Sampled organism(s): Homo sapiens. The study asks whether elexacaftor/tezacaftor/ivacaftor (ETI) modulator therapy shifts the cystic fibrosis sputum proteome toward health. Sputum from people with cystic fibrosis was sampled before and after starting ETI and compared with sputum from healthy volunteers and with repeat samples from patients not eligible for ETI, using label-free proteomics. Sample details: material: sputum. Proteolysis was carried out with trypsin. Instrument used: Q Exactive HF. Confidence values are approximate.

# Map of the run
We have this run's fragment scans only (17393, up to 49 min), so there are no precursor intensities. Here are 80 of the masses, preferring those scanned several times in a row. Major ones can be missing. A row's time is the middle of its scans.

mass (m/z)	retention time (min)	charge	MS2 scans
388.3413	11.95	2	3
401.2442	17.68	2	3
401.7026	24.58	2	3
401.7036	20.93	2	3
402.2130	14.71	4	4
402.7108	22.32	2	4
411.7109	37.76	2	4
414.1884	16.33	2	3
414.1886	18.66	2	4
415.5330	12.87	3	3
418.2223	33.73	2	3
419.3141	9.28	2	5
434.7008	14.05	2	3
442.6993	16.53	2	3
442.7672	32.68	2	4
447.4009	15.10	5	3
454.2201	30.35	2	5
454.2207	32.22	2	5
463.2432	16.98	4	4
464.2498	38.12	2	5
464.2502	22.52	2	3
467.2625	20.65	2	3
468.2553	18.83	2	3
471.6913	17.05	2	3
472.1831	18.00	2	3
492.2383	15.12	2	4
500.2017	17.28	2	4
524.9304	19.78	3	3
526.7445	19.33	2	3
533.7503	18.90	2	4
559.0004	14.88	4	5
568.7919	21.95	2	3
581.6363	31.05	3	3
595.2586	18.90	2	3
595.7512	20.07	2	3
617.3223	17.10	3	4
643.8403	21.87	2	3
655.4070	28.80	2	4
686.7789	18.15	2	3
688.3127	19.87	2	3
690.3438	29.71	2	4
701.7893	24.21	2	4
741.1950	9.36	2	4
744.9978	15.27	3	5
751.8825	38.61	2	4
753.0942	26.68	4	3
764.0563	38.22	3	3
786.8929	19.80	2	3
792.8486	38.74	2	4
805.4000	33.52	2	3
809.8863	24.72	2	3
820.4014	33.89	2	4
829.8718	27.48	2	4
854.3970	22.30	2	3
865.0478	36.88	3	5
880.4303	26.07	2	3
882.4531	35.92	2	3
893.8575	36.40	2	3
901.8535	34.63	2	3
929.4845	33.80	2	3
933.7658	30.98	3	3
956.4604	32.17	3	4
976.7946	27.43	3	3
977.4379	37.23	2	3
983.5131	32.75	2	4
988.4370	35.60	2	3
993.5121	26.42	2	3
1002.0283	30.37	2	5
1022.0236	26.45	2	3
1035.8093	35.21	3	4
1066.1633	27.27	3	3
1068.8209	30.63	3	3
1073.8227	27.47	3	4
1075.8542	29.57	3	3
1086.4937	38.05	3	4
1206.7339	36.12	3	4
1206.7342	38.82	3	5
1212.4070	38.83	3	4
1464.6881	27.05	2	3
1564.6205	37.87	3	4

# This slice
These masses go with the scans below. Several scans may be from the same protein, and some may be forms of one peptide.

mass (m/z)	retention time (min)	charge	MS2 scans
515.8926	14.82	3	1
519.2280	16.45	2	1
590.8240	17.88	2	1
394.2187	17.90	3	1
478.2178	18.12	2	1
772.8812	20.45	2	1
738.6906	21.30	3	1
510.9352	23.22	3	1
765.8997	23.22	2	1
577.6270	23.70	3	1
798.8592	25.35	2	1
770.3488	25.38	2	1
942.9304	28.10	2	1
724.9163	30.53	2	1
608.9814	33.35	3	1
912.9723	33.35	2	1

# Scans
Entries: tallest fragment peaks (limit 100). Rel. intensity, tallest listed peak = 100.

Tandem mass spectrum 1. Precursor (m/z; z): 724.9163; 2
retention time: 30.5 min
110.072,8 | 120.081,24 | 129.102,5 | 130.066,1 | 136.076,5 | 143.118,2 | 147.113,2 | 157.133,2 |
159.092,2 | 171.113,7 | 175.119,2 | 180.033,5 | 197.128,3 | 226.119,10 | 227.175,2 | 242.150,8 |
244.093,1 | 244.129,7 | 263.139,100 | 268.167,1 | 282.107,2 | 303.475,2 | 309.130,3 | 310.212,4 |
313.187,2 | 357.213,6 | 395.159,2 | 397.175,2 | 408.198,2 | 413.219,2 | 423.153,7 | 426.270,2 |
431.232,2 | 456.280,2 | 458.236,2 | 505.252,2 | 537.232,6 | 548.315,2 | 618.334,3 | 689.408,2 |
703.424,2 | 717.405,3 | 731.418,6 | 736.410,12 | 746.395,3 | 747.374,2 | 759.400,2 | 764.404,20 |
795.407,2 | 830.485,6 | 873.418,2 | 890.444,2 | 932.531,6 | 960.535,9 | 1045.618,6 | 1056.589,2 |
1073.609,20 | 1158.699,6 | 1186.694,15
Peaks accounted for:
110.072 → Imm-H
120.081 → Imm-F
197.128 → internal PV
226.119 → b3-18
227.175 → internal LL
244.129 → b3
263.139 → y2
309.130 → internal NGH
310.212 → internal PVL
357.213 → b4
408.198 → internal VNGH
426.270 → internal VLVN
431.232 → b9^2+
456.280 → b5
736.410 → a8
746.395 → b8-18
747.374 → b8-17
764.404 → b8
932.531 → a10
960.535 → b10
1045.618 → a11
1056.589 → b11-17
1073.609 → b11
1158.699 → a12
1186.694 → b12
Best candidate: GSVLVNGHPVLLPF - 99%

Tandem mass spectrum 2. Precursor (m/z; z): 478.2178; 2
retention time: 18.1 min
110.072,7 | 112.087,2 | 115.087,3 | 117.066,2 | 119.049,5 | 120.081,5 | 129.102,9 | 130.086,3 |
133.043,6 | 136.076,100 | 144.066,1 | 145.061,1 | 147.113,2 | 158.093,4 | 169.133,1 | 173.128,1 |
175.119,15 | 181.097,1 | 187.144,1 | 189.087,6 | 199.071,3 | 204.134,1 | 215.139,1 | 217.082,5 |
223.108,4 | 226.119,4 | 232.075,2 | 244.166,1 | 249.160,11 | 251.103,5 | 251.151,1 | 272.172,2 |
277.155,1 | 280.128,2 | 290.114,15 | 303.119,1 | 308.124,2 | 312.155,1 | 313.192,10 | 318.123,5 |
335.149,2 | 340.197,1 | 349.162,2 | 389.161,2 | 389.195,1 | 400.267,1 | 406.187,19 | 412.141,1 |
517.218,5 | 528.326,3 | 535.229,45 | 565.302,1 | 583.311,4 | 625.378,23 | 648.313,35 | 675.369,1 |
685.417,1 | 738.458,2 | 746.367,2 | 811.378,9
Peaks accounted for:
112.087 → Imm-R-17
117.066 → a2
133.043 → Imm-C(cam)
136.076 → Imm-Y
145.061 → b2
158.093 → y1-17
175.119 → y1
223.108 → internal SY-28
232.075 → internal AC[Carbamidomethyl]
249.160 → internal YL-28
251.103 → internal SY
277.155 → internal YL
280.128 → a3
290.114 → b3-18
308.124 → b3
318.123 → y2-17
335.149 → y2
389.161 → y3-17
406.187 → y3
517.218 → y4-18
535.229 → y4
648.313 → y5
811.378 → y6
Best candidate: GSYLEAC[Carbamidomethyl]R - 99%

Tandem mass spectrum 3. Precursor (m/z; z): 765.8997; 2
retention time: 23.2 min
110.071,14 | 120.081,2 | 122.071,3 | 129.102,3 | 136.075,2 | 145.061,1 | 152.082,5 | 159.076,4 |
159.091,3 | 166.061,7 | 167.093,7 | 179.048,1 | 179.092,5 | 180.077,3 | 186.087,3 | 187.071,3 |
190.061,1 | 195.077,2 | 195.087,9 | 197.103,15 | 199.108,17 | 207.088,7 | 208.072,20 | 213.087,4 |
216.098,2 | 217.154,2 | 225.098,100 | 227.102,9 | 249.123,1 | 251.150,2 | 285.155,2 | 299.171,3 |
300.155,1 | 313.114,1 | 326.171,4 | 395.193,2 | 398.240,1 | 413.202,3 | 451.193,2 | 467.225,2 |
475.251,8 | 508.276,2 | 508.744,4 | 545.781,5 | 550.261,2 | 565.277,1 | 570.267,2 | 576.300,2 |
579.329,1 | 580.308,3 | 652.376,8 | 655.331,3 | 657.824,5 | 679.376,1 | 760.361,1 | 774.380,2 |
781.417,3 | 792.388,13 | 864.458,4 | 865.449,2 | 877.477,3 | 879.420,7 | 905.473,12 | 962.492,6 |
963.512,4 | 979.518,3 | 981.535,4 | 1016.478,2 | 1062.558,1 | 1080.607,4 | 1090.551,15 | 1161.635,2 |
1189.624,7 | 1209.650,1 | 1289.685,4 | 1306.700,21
Peaks accounted for:
110.071 → Imm-H
186.087 → internal GQ
197.103 → a2
199.108 → internal PE-28
207.088 → b2-18
217.154 → y2
225.098 → b2
227.102 → internal PE
251.150 → internal HL
285.155 → internal GQV
299.171 → internal LGQ
326.171 → internal PEV
398.240 → internal LGQV
413.202 → internal PEVS
451.193 → b4
467.225 → internal SIEH
508.744 → b9^2+
550.261 → b5
652.376 → y6
655.331 → internal PEVSIE
657.824 → b12^2+
781.417 → y7
877.477 → y8-17
879.420 → b8
981.535 → y9
1016.478 → b9
1080.607 → y10
1209.650 → y11
1306.700 → y12
Best candidate: SHPEVSIEHLGQVV - 99%

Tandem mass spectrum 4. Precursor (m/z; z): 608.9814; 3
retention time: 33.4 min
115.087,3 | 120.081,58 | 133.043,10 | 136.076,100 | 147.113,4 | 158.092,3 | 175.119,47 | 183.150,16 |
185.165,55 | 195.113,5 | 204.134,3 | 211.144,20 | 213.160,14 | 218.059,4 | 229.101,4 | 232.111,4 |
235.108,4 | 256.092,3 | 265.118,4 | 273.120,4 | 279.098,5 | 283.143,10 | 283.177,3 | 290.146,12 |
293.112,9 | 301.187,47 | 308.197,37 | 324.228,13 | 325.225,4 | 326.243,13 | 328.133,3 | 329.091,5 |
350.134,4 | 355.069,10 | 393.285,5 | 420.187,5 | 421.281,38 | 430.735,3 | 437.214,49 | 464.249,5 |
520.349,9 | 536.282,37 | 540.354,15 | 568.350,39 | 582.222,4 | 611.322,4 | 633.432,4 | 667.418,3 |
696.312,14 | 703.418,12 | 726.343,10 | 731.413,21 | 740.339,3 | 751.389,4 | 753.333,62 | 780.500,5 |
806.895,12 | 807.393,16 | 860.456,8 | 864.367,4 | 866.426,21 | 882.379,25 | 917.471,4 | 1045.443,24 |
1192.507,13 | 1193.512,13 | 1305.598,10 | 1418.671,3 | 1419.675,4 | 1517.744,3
Peaks accounted for:
120.081 → Imm-F
133.043 → Imm-C(cam)
136.076 → Imm-Y
158.092 → y1-17
175.119 → y1
183.150 → internal IP-28
185.165 → a2
195.113 → internal PP
211.144 → internal IP
213.160 → b2
218.059 → internal GC[Carbamidomethyl]
265.118 → internal YE-28
273.120 → y2-17
290.146 → y2
293.112 → internal YE
308.197 → internal IPP
324.228 → internal PLL
350.134 → internal YEG
420.187 → y3-17
421.281 → internal IPPL
437.214 → y3
520.349 → b5
536.282 → y4
568.350 → internal PPLLF
633.432 → b6
696.312 → y5
731.413 → internal PPLLFY
753.333 → y6
780.500 → b7
806.895 → y13^2+
807.393 → y13^2+ M+1
864.367 → y7-18
882.379 → y7
1045.443 → y8
1192.507 → y9
1193.512 → y9 M+1
1305.598 → y10
1418.671 → y11
1419.675 → y11 M+1
Best candidate: VIPPLLFYEGC[Carbamidomethyl]VFDR - 99%

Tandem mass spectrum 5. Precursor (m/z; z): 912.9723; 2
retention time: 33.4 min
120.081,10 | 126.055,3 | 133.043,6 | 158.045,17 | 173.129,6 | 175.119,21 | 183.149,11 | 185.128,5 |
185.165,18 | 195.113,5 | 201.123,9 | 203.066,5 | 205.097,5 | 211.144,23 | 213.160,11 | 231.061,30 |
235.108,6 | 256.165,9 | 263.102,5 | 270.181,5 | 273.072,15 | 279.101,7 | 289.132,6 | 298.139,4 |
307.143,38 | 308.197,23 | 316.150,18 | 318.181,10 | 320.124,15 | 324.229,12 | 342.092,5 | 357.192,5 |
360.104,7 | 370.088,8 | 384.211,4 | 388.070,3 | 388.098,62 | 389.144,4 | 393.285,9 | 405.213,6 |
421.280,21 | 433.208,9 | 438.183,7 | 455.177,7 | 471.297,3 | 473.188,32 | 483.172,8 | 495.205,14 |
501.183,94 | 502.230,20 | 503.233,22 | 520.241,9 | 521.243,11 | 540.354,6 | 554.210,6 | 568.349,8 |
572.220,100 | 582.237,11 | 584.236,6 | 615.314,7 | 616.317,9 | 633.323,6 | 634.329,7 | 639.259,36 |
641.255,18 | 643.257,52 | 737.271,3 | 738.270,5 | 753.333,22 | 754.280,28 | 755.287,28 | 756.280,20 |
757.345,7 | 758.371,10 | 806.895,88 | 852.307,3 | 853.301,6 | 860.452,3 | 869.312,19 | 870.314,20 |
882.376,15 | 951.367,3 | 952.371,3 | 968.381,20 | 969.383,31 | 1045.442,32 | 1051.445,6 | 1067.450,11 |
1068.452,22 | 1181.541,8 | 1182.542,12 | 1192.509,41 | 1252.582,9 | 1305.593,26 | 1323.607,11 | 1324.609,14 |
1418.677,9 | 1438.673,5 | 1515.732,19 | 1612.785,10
Same neutral mass as scan 4, at another charge and at about the same time. Shared peaks include scan 4's y1, y6, y7, y8, y9, y10, y11 and y13^2+.
Peaks accounted for:
120.081 → Imm-F
133.043 → Imm-C(cam)
175.119 → y1
185.165 → a2
213.160 → b2
308.197 → internal IPP
324.229 → internal PLL
421.280 → internal IPPL
471.297 → internal PLLF
568.349 → internal PPLLF
753.333 → y6
758.371 → y12^2+
806.895 → y13^2+
882.376 → y7
1045.442 → y8
1192.509 → y9
1305.593 → y10
1418.677 → y11
1515.732 → y12
1612.785 → y13
Best candidate: VIPPLLFYEGC[Carbamidomethyl]VFDR - 99%

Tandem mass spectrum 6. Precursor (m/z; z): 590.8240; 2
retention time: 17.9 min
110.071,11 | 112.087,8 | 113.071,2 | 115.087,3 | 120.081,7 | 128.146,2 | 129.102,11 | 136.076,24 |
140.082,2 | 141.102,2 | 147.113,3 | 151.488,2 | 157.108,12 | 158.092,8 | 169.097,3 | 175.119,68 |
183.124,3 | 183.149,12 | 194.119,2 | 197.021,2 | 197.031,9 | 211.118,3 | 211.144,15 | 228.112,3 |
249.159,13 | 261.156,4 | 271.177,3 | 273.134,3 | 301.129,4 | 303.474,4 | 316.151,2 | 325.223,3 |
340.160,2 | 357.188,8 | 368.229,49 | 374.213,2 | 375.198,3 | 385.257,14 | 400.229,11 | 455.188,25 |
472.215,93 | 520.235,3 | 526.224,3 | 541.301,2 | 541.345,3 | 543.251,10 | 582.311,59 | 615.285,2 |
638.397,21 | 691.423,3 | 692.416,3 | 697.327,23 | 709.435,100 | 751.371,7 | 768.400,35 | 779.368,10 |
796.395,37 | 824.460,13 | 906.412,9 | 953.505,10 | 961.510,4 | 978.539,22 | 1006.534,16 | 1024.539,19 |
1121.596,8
Peaks accounted for:
112.087 → Imm-R-17
141.102 → internal AP-28
157.108 → y1-18
158.092 → y1-17
169.097 → internal AP
175.119 → y1
183.149 → internal PL-28
211.118 → b2-17
211.144 → internal PL
271.177 → y5^2+
340.160 → b3-17
357.188 → b3
368.229 → y3-17
385.257 → y3
455.188 → b4-17
472.215 → b4
526.224 → b5-17
541.345 → y5
543.251 → b5
582.311 → precursor-17^2+
638.397 → y6
697.327 → b7
709.435 → y7
768.400 → a8
779.368 → b8-17
796.395 → b8
824.460 → y8
953.505 → y9
978.539 → a10
1006.534 → b10
1024.539 → y10
Best candidate: RAEDAPGVPLR - 99%

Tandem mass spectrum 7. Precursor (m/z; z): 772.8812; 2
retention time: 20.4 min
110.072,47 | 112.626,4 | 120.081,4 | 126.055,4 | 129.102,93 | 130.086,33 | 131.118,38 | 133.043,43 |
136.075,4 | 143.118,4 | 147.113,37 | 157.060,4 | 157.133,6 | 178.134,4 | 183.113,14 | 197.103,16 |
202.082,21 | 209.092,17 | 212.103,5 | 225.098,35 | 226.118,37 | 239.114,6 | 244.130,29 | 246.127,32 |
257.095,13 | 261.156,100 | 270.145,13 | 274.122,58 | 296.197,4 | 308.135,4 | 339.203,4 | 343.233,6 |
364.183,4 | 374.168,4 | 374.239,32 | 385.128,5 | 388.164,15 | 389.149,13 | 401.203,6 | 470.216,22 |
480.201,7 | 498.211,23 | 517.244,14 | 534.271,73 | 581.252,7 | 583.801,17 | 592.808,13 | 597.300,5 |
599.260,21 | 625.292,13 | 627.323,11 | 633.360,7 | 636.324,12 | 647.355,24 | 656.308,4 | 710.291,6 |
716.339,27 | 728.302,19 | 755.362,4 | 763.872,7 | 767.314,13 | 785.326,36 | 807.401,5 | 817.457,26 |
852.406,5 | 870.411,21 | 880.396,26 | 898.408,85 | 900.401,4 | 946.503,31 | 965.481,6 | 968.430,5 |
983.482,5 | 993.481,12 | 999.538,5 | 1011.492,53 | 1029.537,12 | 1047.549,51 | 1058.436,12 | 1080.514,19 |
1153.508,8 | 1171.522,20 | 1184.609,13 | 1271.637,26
Peaks accounted for:
110.072 → Imm-H
129.102 → y1-18
130.086 → y1-17
133.043 → Imm-C(cam)
147.113 → y1
197.103 → internal SH-28
225.098 → internal SH
239.114 → internal HT
244.130 → y2-17
246.127 → a2
261.156 → y2
274.122 → b2
374.239 → y3
385.128 → internal C[Carbamidomethyl]SH
388.164 → internal C[Carbamidomethyl]LN
401.203 → internal TEGL
470.216 → a4
480.201 → b4-18
498.211 → b4
517.244 → y4-17
534.271 → y4
581.252 → b5-18
583.801 → y10-18^2+
592.808 → y10^2+
599.260 → b5
627.323 → y11-18^2+
636.324 → y11^2+
647.355 → y5
710.291 → b6-18
716.339 → y12^2+
728.302 → b6
763.872 → precursor-18^2+
767.314 → b7-18
785.326 → b7
817.457 → y7
870.411 → a8
880.396 → b8-18
898.408 → b8
946.503 → y8
993.481 → b9-18
1011.492 → b9
1029.537 → y9-18
1047.549 → y9
1153.508 → b10-18
1171.522 → b10
1184.609 → y10
1271.637 → y11
Best candidate: IC[Carbamidomethyl]SHTEGLIC[Carbamidomethyl]LNK - 99%

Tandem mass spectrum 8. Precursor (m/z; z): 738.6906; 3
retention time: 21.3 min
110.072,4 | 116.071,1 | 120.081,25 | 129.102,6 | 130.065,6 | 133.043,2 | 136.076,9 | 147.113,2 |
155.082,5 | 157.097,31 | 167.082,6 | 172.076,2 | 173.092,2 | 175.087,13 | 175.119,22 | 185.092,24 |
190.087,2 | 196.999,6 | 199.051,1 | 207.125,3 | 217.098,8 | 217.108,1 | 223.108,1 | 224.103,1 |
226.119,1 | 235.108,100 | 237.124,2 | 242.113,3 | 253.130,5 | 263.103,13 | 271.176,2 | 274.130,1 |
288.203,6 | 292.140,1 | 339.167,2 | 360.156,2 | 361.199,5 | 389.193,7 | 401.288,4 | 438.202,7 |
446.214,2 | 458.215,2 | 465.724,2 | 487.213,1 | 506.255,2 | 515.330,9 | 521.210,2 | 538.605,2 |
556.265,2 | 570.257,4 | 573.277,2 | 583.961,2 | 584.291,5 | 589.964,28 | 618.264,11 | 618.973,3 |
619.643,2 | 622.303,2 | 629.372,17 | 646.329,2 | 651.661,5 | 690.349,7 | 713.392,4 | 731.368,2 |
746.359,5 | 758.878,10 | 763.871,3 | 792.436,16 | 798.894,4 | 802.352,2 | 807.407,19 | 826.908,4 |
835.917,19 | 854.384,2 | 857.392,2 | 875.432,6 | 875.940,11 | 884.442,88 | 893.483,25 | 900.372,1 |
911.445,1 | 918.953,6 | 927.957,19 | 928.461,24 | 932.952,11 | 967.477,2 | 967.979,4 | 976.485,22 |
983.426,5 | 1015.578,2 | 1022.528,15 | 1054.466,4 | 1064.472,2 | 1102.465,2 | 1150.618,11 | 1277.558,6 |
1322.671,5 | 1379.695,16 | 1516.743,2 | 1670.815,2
Peaks accounted for:
110.072 → Imm-H
120.081 → Imm-F
136.076 → Imm-Y
155.082 → internal PG
157.097 → internal PS-28
167.082 → internal PS-18
175.119 → y1
185.092 → internal PS
224.103 → internal SPG-18
235.108 → a2
242.113 → internal SPG
263.103 → b2
271.176 → y2-17
288.203 → y2
292.140 → internal GPH
339.167 → internal PSPG
360.156 → b3
389.193 → internal PGPH
401.288 → y3
446.214 → internal PGPHG
515.330 → y4
573.277 → internal PSPGPH
618.973 → y17^3+
629.372 → y5
690.349 → y12^2+
758.878 → y13^2+
792.436 → y6
798.894 → y14-17^2+
807.407 → y14^2+
826.908 → y15-18^2+
835.917 → y15^2+
875.432 → y16-18^2+
875.940 → y16-18^2+ M+1
884.442 → y16^2+
893.483 → y7
918.953 → y17-18^2+
927.957 → y17^2+
928.461 → y17^2+ M+1
967.477 → y18-18^2+
967.979 → y18-17^2+
976.485 → y18^2+
1022.528 → y8
1150.618 → y9
1322.671 → y11
1379.695 → y12
1516.743 → y13
1670.815 → y15
Best candidate: DFPSPGPHGGDKETYNNIIR - 99%

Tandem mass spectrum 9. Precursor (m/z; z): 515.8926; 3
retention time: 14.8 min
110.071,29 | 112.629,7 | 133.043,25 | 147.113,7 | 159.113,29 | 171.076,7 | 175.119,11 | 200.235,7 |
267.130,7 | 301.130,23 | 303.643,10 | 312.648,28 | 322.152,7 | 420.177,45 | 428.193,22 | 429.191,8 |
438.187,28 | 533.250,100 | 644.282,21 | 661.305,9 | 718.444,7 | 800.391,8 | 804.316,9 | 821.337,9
Peaks accounted for:
110.071 → Imm-H
133.043 → Imm-C(cam)
175.119 → y1
267.130 → y4^2+
301.130 → b2
303.643 → b5-18^2+
312.648 → b5^2+
322.152 → y5-18^2+
420.177 → b3-18
438.187 → b3
533.250 → y4
644.282 → y5-17
661.305 → y5
804.316 → y6-17
821.337 → y6
Best candidate: HYHVSTC[Carbamidomethyl]QPTC[Carbamidomethyl]R - 99%

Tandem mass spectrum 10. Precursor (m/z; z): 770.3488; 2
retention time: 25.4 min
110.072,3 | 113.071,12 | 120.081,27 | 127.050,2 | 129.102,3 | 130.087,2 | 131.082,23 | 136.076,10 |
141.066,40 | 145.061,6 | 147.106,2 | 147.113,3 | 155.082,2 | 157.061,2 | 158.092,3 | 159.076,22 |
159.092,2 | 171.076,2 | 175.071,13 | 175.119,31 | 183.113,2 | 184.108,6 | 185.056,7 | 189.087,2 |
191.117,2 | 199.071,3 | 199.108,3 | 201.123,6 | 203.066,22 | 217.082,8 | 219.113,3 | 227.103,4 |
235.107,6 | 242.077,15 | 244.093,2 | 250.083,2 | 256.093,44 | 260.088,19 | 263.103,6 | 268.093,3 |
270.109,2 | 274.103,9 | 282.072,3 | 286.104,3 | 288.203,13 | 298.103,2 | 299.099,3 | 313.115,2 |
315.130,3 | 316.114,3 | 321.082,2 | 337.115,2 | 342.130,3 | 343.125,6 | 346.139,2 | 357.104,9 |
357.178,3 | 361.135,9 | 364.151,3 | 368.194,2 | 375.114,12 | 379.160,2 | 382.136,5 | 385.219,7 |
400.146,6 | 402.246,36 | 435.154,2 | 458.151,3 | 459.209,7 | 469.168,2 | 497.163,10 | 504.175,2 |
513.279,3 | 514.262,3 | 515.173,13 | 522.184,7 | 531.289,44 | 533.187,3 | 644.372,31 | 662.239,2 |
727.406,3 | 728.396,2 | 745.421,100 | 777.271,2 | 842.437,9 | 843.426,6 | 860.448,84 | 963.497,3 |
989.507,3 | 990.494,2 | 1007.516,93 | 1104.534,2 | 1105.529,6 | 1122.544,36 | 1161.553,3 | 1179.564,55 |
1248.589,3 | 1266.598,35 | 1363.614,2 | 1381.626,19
Peaks accounted for:
120.081 → Imm-F
127.050 → internal SG-18
131.082 → a2
141.066 → b2-18
145.061 → internal SG
158.092 → y1-17
159.076 → b2
175.071 → internal DS-28
175.119 → y1
185.056 → internal DS-18
189.087 → internal TD-28
199.071 → internal TD-18
203.066 → internal DS
217.082 → internal TD
235.107 → internal DF-28
242.077 → internal DSG-18
244.093 → internal EN
256.093 → b3-18
260.088 → internal DSG
263.103 → internal DF
274.103 → b3
288.203 → y2
343.125 → b4-18
346.139 → internal FDT-18
357.178 → internal LEN
361.135 → b4
364.151 → internal FDT
375.114 → internal DSGD
385.219 → y3-17
400.146 → b5-18
402.246 → y3
435.154 → internal GDFD
459.209 → internal DTLE
513.279 → y4-18
514.262 → y4-17
515.173 → b6-18
531.289 → y4
533.187 → b6
644.372 → y5
662.239 → b7-18
727.406 → y6-18
728.396 → y6-17
745.421 → y6
777.271 → b8-18
842.437 → y7-18
843.426 → y7-17
860.448 → y7
989.507 → y8-18
990.494 → y8-17
1007.516 → y8
1104.534 → y9-18
1122.544 → y9
1161.553 → y10-18
1179.564 → y10
1248.589 → y11-18
1266.598 → y11
1363.614 → y12-18
1381.626 → y12
Best candidate: GTDSGDFDTLENLR - 99%

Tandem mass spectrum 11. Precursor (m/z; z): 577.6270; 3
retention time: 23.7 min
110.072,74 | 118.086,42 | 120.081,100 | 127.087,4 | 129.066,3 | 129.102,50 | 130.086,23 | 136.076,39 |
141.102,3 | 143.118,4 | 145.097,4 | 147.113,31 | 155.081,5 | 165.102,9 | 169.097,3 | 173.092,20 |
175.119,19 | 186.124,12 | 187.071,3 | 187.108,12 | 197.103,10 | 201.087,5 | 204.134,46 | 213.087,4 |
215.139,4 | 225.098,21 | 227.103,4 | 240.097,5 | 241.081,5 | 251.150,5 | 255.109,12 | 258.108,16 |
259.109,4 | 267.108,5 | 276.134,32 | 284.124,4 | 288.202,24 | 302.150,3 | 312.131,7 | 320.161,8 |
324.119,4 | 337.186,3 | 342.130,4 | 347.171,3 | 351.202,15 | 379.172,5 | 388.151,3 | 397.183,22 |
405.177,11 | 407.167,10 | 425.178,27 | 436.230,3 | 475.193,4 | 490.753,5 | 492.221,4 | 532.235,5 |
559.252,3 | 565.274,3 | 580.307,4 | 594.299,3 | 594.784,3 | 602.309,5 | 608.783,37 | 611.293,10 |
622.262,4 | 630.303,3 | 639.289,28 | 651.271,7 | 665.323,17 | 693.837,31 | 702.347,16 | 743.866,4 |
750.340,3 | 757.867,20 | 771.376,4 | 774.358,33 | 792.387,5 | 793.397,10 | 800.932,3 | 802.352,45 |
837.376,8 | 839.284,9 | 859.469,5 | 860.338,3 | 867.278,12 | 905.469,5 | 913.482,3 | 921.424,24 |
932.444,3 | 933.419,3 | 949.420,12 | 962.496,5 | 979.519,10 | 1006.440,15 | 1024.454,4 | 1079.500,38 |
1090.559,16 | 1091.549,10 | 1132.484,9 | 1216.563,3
Against scan 3, this peptide measures about 200.07 Da heavier. Shifted by that mass: that scan's b2 to 425.178 (b4 here), b4 to 651.271 (b6 here), b5 to 750.340 (b7 here), b8 to 1079.500 (b10 here), b9 to 1216.563 (b11 here).
Peaks accounted for:
110.072 → Imm-H
118.086 → y1
173.092 → a2
201.087 → b2
397.183 → a4
407.167 → b4-18
425.178 → b4
436.230 → internal HLGQ
608.783 → b11^2+
651.271 → b6
665.323 → b12^2+
693.837 → b13^2+
750.340 → b7
757.867 → b14^2+
837.376 → b8
932.444 → b9-18
1079.500 → b10
1216.563 → b11
Best candidate: AESHPEVSIEHLGQVV - 99%

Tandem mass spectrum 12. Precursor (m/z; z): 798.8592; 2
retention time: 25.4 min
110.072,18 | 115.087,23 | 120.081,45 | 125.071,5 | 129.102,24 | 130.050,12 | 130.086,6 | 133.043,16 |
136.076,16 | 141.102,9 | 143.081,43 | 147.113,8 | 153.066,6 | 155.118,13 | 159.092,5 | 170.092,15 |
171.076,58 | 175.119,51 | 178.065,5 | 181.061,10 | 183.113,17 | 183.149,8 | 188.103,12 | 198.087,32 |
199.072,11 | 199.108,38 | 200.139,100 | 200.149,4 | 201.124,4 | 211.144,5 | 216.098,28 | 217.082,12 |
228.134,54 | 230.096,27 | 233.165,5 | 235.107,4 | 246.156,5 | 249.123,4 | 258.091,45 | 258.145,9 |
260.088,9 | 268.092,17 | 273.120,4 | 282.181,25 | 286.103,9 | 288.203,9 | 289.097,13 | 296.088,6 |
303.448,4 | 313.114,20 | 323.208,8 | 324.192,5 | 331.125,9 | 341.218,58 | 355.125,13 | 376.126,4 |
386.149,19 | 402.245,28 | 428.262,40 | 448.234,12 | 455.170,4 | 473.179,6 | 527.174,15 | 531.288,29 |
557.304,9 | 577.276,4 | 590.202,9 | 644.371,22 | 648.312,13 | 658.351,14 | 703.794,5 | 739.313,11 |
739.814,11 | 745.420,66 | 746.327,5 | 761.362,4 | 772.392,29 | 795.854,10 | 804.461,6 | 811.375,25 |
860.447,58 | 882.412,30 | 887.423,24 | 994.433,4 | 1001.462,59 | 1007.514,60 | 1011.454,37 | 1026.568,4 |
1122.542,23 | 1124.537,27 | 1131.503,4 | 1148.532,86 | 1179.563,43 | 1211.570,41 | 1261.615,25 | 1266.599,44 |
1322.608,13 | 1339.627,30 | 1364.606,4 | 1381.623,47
Against scan 10, this peptide measures about 57.02 Da heavier. The peaks in common include that scan's y5, y6, y7, y8, y9, y10, y11 and y12. Shifted by that mass: that scan's b2 to 216.098, b3 to 331.125, b6 to 590.202.
Peaks accounted for:
120.081 → Imm-F
175.119 → y1
188.103 → a2
198.087 → b2-18
216.098 → b2
260.088 → internal DSG
288.203 → y2
313.114 → b3-18
331.125 → b3
402.245 → y3
531.288 → y4
590.202 → b6
644.371 → y5
745.420 → y6
860.447 → y7
1007.514 → y8
1122.542 → y9
1179.563 → y10
1266.599 → y11
1364.606 → y12-17
1381.623 → y12
Best candidate: [Carbamidomethyl]-GTDSGDFDTLENLR - 70%

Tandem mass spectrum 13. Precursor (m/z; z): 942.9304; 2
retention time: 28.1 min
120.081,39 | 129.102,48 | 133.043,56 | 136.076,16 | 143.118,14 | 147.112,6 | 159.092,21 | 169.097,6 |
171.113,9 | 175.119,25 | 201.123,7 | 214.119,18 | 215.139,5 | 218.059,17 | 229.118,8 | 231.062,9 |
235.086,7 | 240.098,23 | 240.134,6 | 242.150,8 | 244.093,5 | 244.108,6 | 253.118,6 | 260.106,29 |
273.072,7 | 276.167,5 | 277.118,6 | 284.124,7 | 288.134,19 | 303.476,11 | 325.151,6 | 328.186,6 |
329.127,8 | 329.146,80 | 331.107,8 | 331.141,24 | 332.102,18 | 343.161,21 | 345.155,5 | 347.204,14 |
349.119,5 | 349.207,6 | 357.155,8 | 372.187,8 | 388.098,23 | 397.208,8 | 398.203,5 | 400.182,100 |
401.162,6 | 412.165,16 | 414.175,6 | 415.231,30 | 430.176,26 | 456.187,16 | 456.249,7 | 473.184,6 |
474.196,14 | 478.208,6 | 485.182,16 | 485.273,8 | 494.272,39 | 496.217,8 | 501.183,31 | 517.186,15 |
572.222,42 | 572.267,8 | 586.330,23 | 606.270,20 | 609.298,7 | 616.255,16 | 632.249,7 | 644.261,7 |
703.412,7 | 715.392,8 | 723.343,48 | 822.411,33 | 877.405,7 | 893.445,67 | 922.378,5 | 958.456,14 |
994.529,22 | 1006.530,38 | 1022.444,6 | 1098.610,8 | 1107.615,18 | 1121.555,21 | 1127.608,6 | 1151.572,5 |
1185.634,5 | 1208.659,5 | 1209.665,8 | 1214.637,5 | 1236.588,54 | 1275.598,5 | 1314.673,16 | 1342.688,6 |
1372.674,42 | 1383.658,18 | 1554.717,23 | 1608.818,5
Peaks accounted for:
120.081 → Imm-F
133.043 → Imm-C(cam)
143.118 → a2
171.113 → b2
175.119 → y1
276.167 → y2
329.146 → internal VND
331.141 → b3
332.102 → internal C[Carbamidomethyl]GN
347.204 → y3
400.182 → internal AVND
485.182 → b5-17
494.272 → y4
609.298 → y5
632.249 → b6-17
723.343 → y6
822.411 → y7
893.445 → y8
1006.530 → y9
1121.555 → y10
1236.588 → y11
1383.658 → y12
1554.717 → y14
Best candidate: GLC[Carbamidomethyl]GNFDDIAVNDFATR - 99%

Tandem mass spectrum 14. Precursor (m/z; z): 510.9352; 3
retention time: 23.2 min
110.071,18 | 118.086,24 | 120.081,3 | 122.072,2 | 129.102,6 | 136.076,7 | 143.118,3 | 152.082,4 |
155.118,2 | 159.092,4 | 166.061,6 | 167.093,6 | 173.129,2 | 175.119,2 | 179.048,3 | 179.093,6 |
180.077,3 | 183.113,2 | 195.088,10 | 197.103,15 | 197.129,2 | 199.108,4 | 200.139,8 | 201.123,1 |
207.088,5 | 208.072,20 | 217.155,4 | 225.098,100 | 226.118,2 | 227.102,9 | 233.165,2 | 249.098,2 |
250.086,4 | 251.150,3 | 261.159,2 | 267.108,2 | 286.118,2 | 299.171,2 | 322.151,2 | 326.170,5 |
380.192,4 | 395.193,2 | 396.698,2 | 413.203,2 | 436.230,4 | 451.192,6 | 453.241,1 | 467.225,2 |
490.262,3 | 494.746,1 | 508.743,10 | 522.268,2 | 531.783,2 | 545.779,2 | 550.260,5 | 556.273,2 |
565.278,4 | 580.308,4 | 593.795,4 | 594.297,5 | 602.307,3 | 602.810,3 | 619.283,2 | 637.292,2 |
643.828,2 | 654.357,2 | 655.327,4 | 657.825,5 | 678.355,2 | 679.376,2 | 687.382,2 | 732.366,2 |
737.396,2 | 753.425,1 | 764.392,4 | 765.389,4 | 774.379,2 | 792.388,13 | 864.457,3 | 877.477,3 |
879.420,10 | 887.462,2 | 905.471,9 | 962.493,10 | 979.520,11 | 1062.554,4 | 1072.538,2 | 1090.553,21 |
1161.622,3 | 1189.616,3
Same neutral mass as scan 3, in a different charge state and at about the same time. The peaks in common include that scan's b2, b4, b5, b8, b9^2+, b12^2+ and y2.
Peaks accounted for:
110.071 → Imm-H
118.086 → y1
173.129 → internal SI-28
183.113 → internal SI-18
197.103 → a2
199.108 → internal PE-28
201.123 → internal SI
207.088 → b2-18
217.155 → y2
225.098 → b2
227.102 → internal PE
249.098 → internal EH-18
251.150 → internal HL
267.108 → internal EH
299.171 → internal LGQ
322.151 → b3
326.170 → internal PEV
380.192 → internal IEH
413.203 → internal PEVS
436.230 → internal HLGQ
451.192 → b4
467.225 → internal SIEH
508.743 → b9^2+
522.268 → a5
550.260 → b5
593.795 → b11^2+
594.297 → b11^2+ M+1
619.283 → b6-18
637.292 → b6
655.327 → internal PEVSIE
657.825 → b12^2+
732.366 → b7-18
764.392 → y7-17
877.477 → y8-17
879.420 → b8
Best candidate: SHPEVSIEHLGQVV - 99%

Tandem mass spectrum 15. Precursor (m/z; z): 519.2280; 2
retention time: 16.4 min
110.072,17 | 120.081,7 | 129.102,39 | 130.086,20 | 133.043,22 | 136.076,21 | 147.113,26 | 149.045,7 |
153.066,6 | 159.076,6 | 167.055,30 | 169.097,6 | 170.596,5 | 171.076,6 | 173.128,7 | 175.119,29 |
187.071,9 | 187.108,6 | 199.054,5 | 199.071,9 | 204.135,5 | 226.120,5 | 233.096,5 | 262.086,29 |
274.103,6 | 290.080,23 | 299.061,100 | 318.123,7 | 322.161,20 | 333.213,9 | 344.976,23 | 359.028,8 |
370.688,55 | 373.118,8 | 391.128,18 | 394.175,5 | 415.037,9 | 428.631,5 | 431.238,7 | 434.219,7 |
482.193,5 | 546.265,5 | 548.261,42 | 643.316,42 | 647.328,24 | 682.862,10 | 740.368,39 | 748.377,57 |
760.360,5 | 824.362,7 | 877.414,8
Peaks accounted for:
133.043 → a1
175.119 → y1
262.086 → a2
290.080 → b2
318.123 → y2-17
373.118 → b3-18
391.128 → b3
434.219 → y3
548.261 → y4
647.328 → y5
748.377 → y6
877.414 → y7
Best candidate: C[Carbamidomethyl]ETVNVC[Carbamidomethyl]R - 99%

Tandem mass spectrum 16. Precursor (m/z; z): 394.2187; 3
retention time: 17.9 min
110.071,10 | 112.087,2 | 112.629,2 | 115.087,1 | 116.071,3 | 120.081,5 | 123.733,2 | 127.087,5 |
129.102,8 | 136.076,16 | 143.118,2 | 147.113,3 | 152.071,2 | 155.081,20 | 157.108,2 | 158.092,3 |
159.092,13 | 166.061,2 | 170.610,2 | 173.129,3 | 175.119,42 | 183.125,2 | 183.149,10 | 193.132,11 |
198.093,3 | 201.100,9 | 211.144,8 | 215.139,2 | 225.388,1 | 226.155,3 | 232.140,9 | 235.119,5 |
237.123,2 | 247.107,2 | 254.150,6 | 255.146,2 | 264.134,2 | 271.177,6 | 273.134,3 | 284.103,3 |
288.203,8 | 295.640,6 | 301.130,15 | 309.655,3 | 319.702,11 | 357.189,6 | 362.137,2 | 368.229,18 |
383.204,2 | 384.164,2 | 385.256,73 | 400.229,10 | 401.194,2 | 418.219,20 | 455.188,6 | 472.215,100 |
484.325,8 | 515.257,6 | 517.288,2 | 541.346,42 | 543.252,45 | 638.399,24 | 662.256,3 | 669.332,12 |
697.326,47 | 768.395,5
The same neutral mass as scan 6, at another charge and at about the same time. Shared peaks include that scan's b4, b5, b7, y1, y3, y5, y5^2+ and y6.
Peaks accounted for:
112.087 → Imm-R-17
127.087 → internal PG-28
155.081 → internal PG
157.108 → y1-18
158.092 → y1-17
175.119 → y1
183.149 → internal PL-28
193.132 → y3^2+
211.144 → internal PL
254.150 → internal PGV
271.177 → y5^2+
288.203 → y2
319.702 → y6^2+
357.189 → b3
368.229 → y3-17
385.256 → y3
455.188 → b4-17
472.215 → b4
484.325 → y4
515.257 → a5
541.346 → y5
543.252 → b5
638.399 → y6
669.332 → a7
697.326 → b7
Best candidate: RAEDAPGVPLR - 99%

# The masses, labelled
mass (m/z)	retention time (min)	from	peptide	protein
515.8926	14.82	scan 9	HYHVSTC[Carbamidomethyl]QPTC[Carbamidomethyl]R	MUC5AC
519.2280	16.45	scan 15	C[Carbamidomethyl]ETVNVC[Carbamidomethyl]R	MUC5AC
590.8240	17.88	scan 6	RAEDAPGVPLR	MUC5AC
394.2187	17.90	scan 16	RAEDAPGVPLR	MUC5AC
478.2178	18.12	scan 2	GSYLEAC[Carbamidomethyl]R	MUC5AC
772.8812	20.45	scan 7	IC[Carbamidomethyl]SHTEGLIC[Carbamidomethyl]LNK	MUC5AC
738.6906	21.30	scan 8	DFPSPGPHGGDKETYNNIIR	MUC5AC
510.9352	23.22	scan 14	SHPEVSIEHLGQVV	MUC5AC
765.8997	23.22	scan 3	SHPEVSIEHLGQVV	MUC5AC
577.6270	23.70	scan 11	AESHPEVSIEHLGQVV	MUC5AC
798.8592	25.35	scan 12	[Carbamidomethyl]-GTDSGDFDTLENLR (uncertain)	MUC5AC, if the peptide is right
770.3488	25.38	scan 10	GTDSGDFDTLENLR	MUC5AC
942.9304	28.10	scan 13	GLC[Carbamidomethyl]GNFDDIAVNDFATR	MUC5AC
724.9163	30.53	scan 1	GSVLVNGHPVLLPF	MUC5AC
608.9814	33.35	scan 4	VIPPLLFYEGC[Carbamidomethyl]VFDR	MUC5AC
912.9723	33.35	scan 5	VIPPLLFYEGC[Carbamidomethyl]VFDR	MUC5AC

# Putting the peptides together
- Scans 1, 2, 3, 4, 5, 6, 7, 8, 9, 10, 11, 13, 14, 15 and 16: 12 peptides of Mucin-5AC (MUC5AC, P98088). These scans cover residues 150-163, 285-292, 711-722, 1034-1050, 1401-1414, 1430-1440, 1642-1654, 1671-1678, 1756-1775, 1796-1809, 3273-3288 and 5161-5175 of its 5654 residues. Scan 12 may belong here too.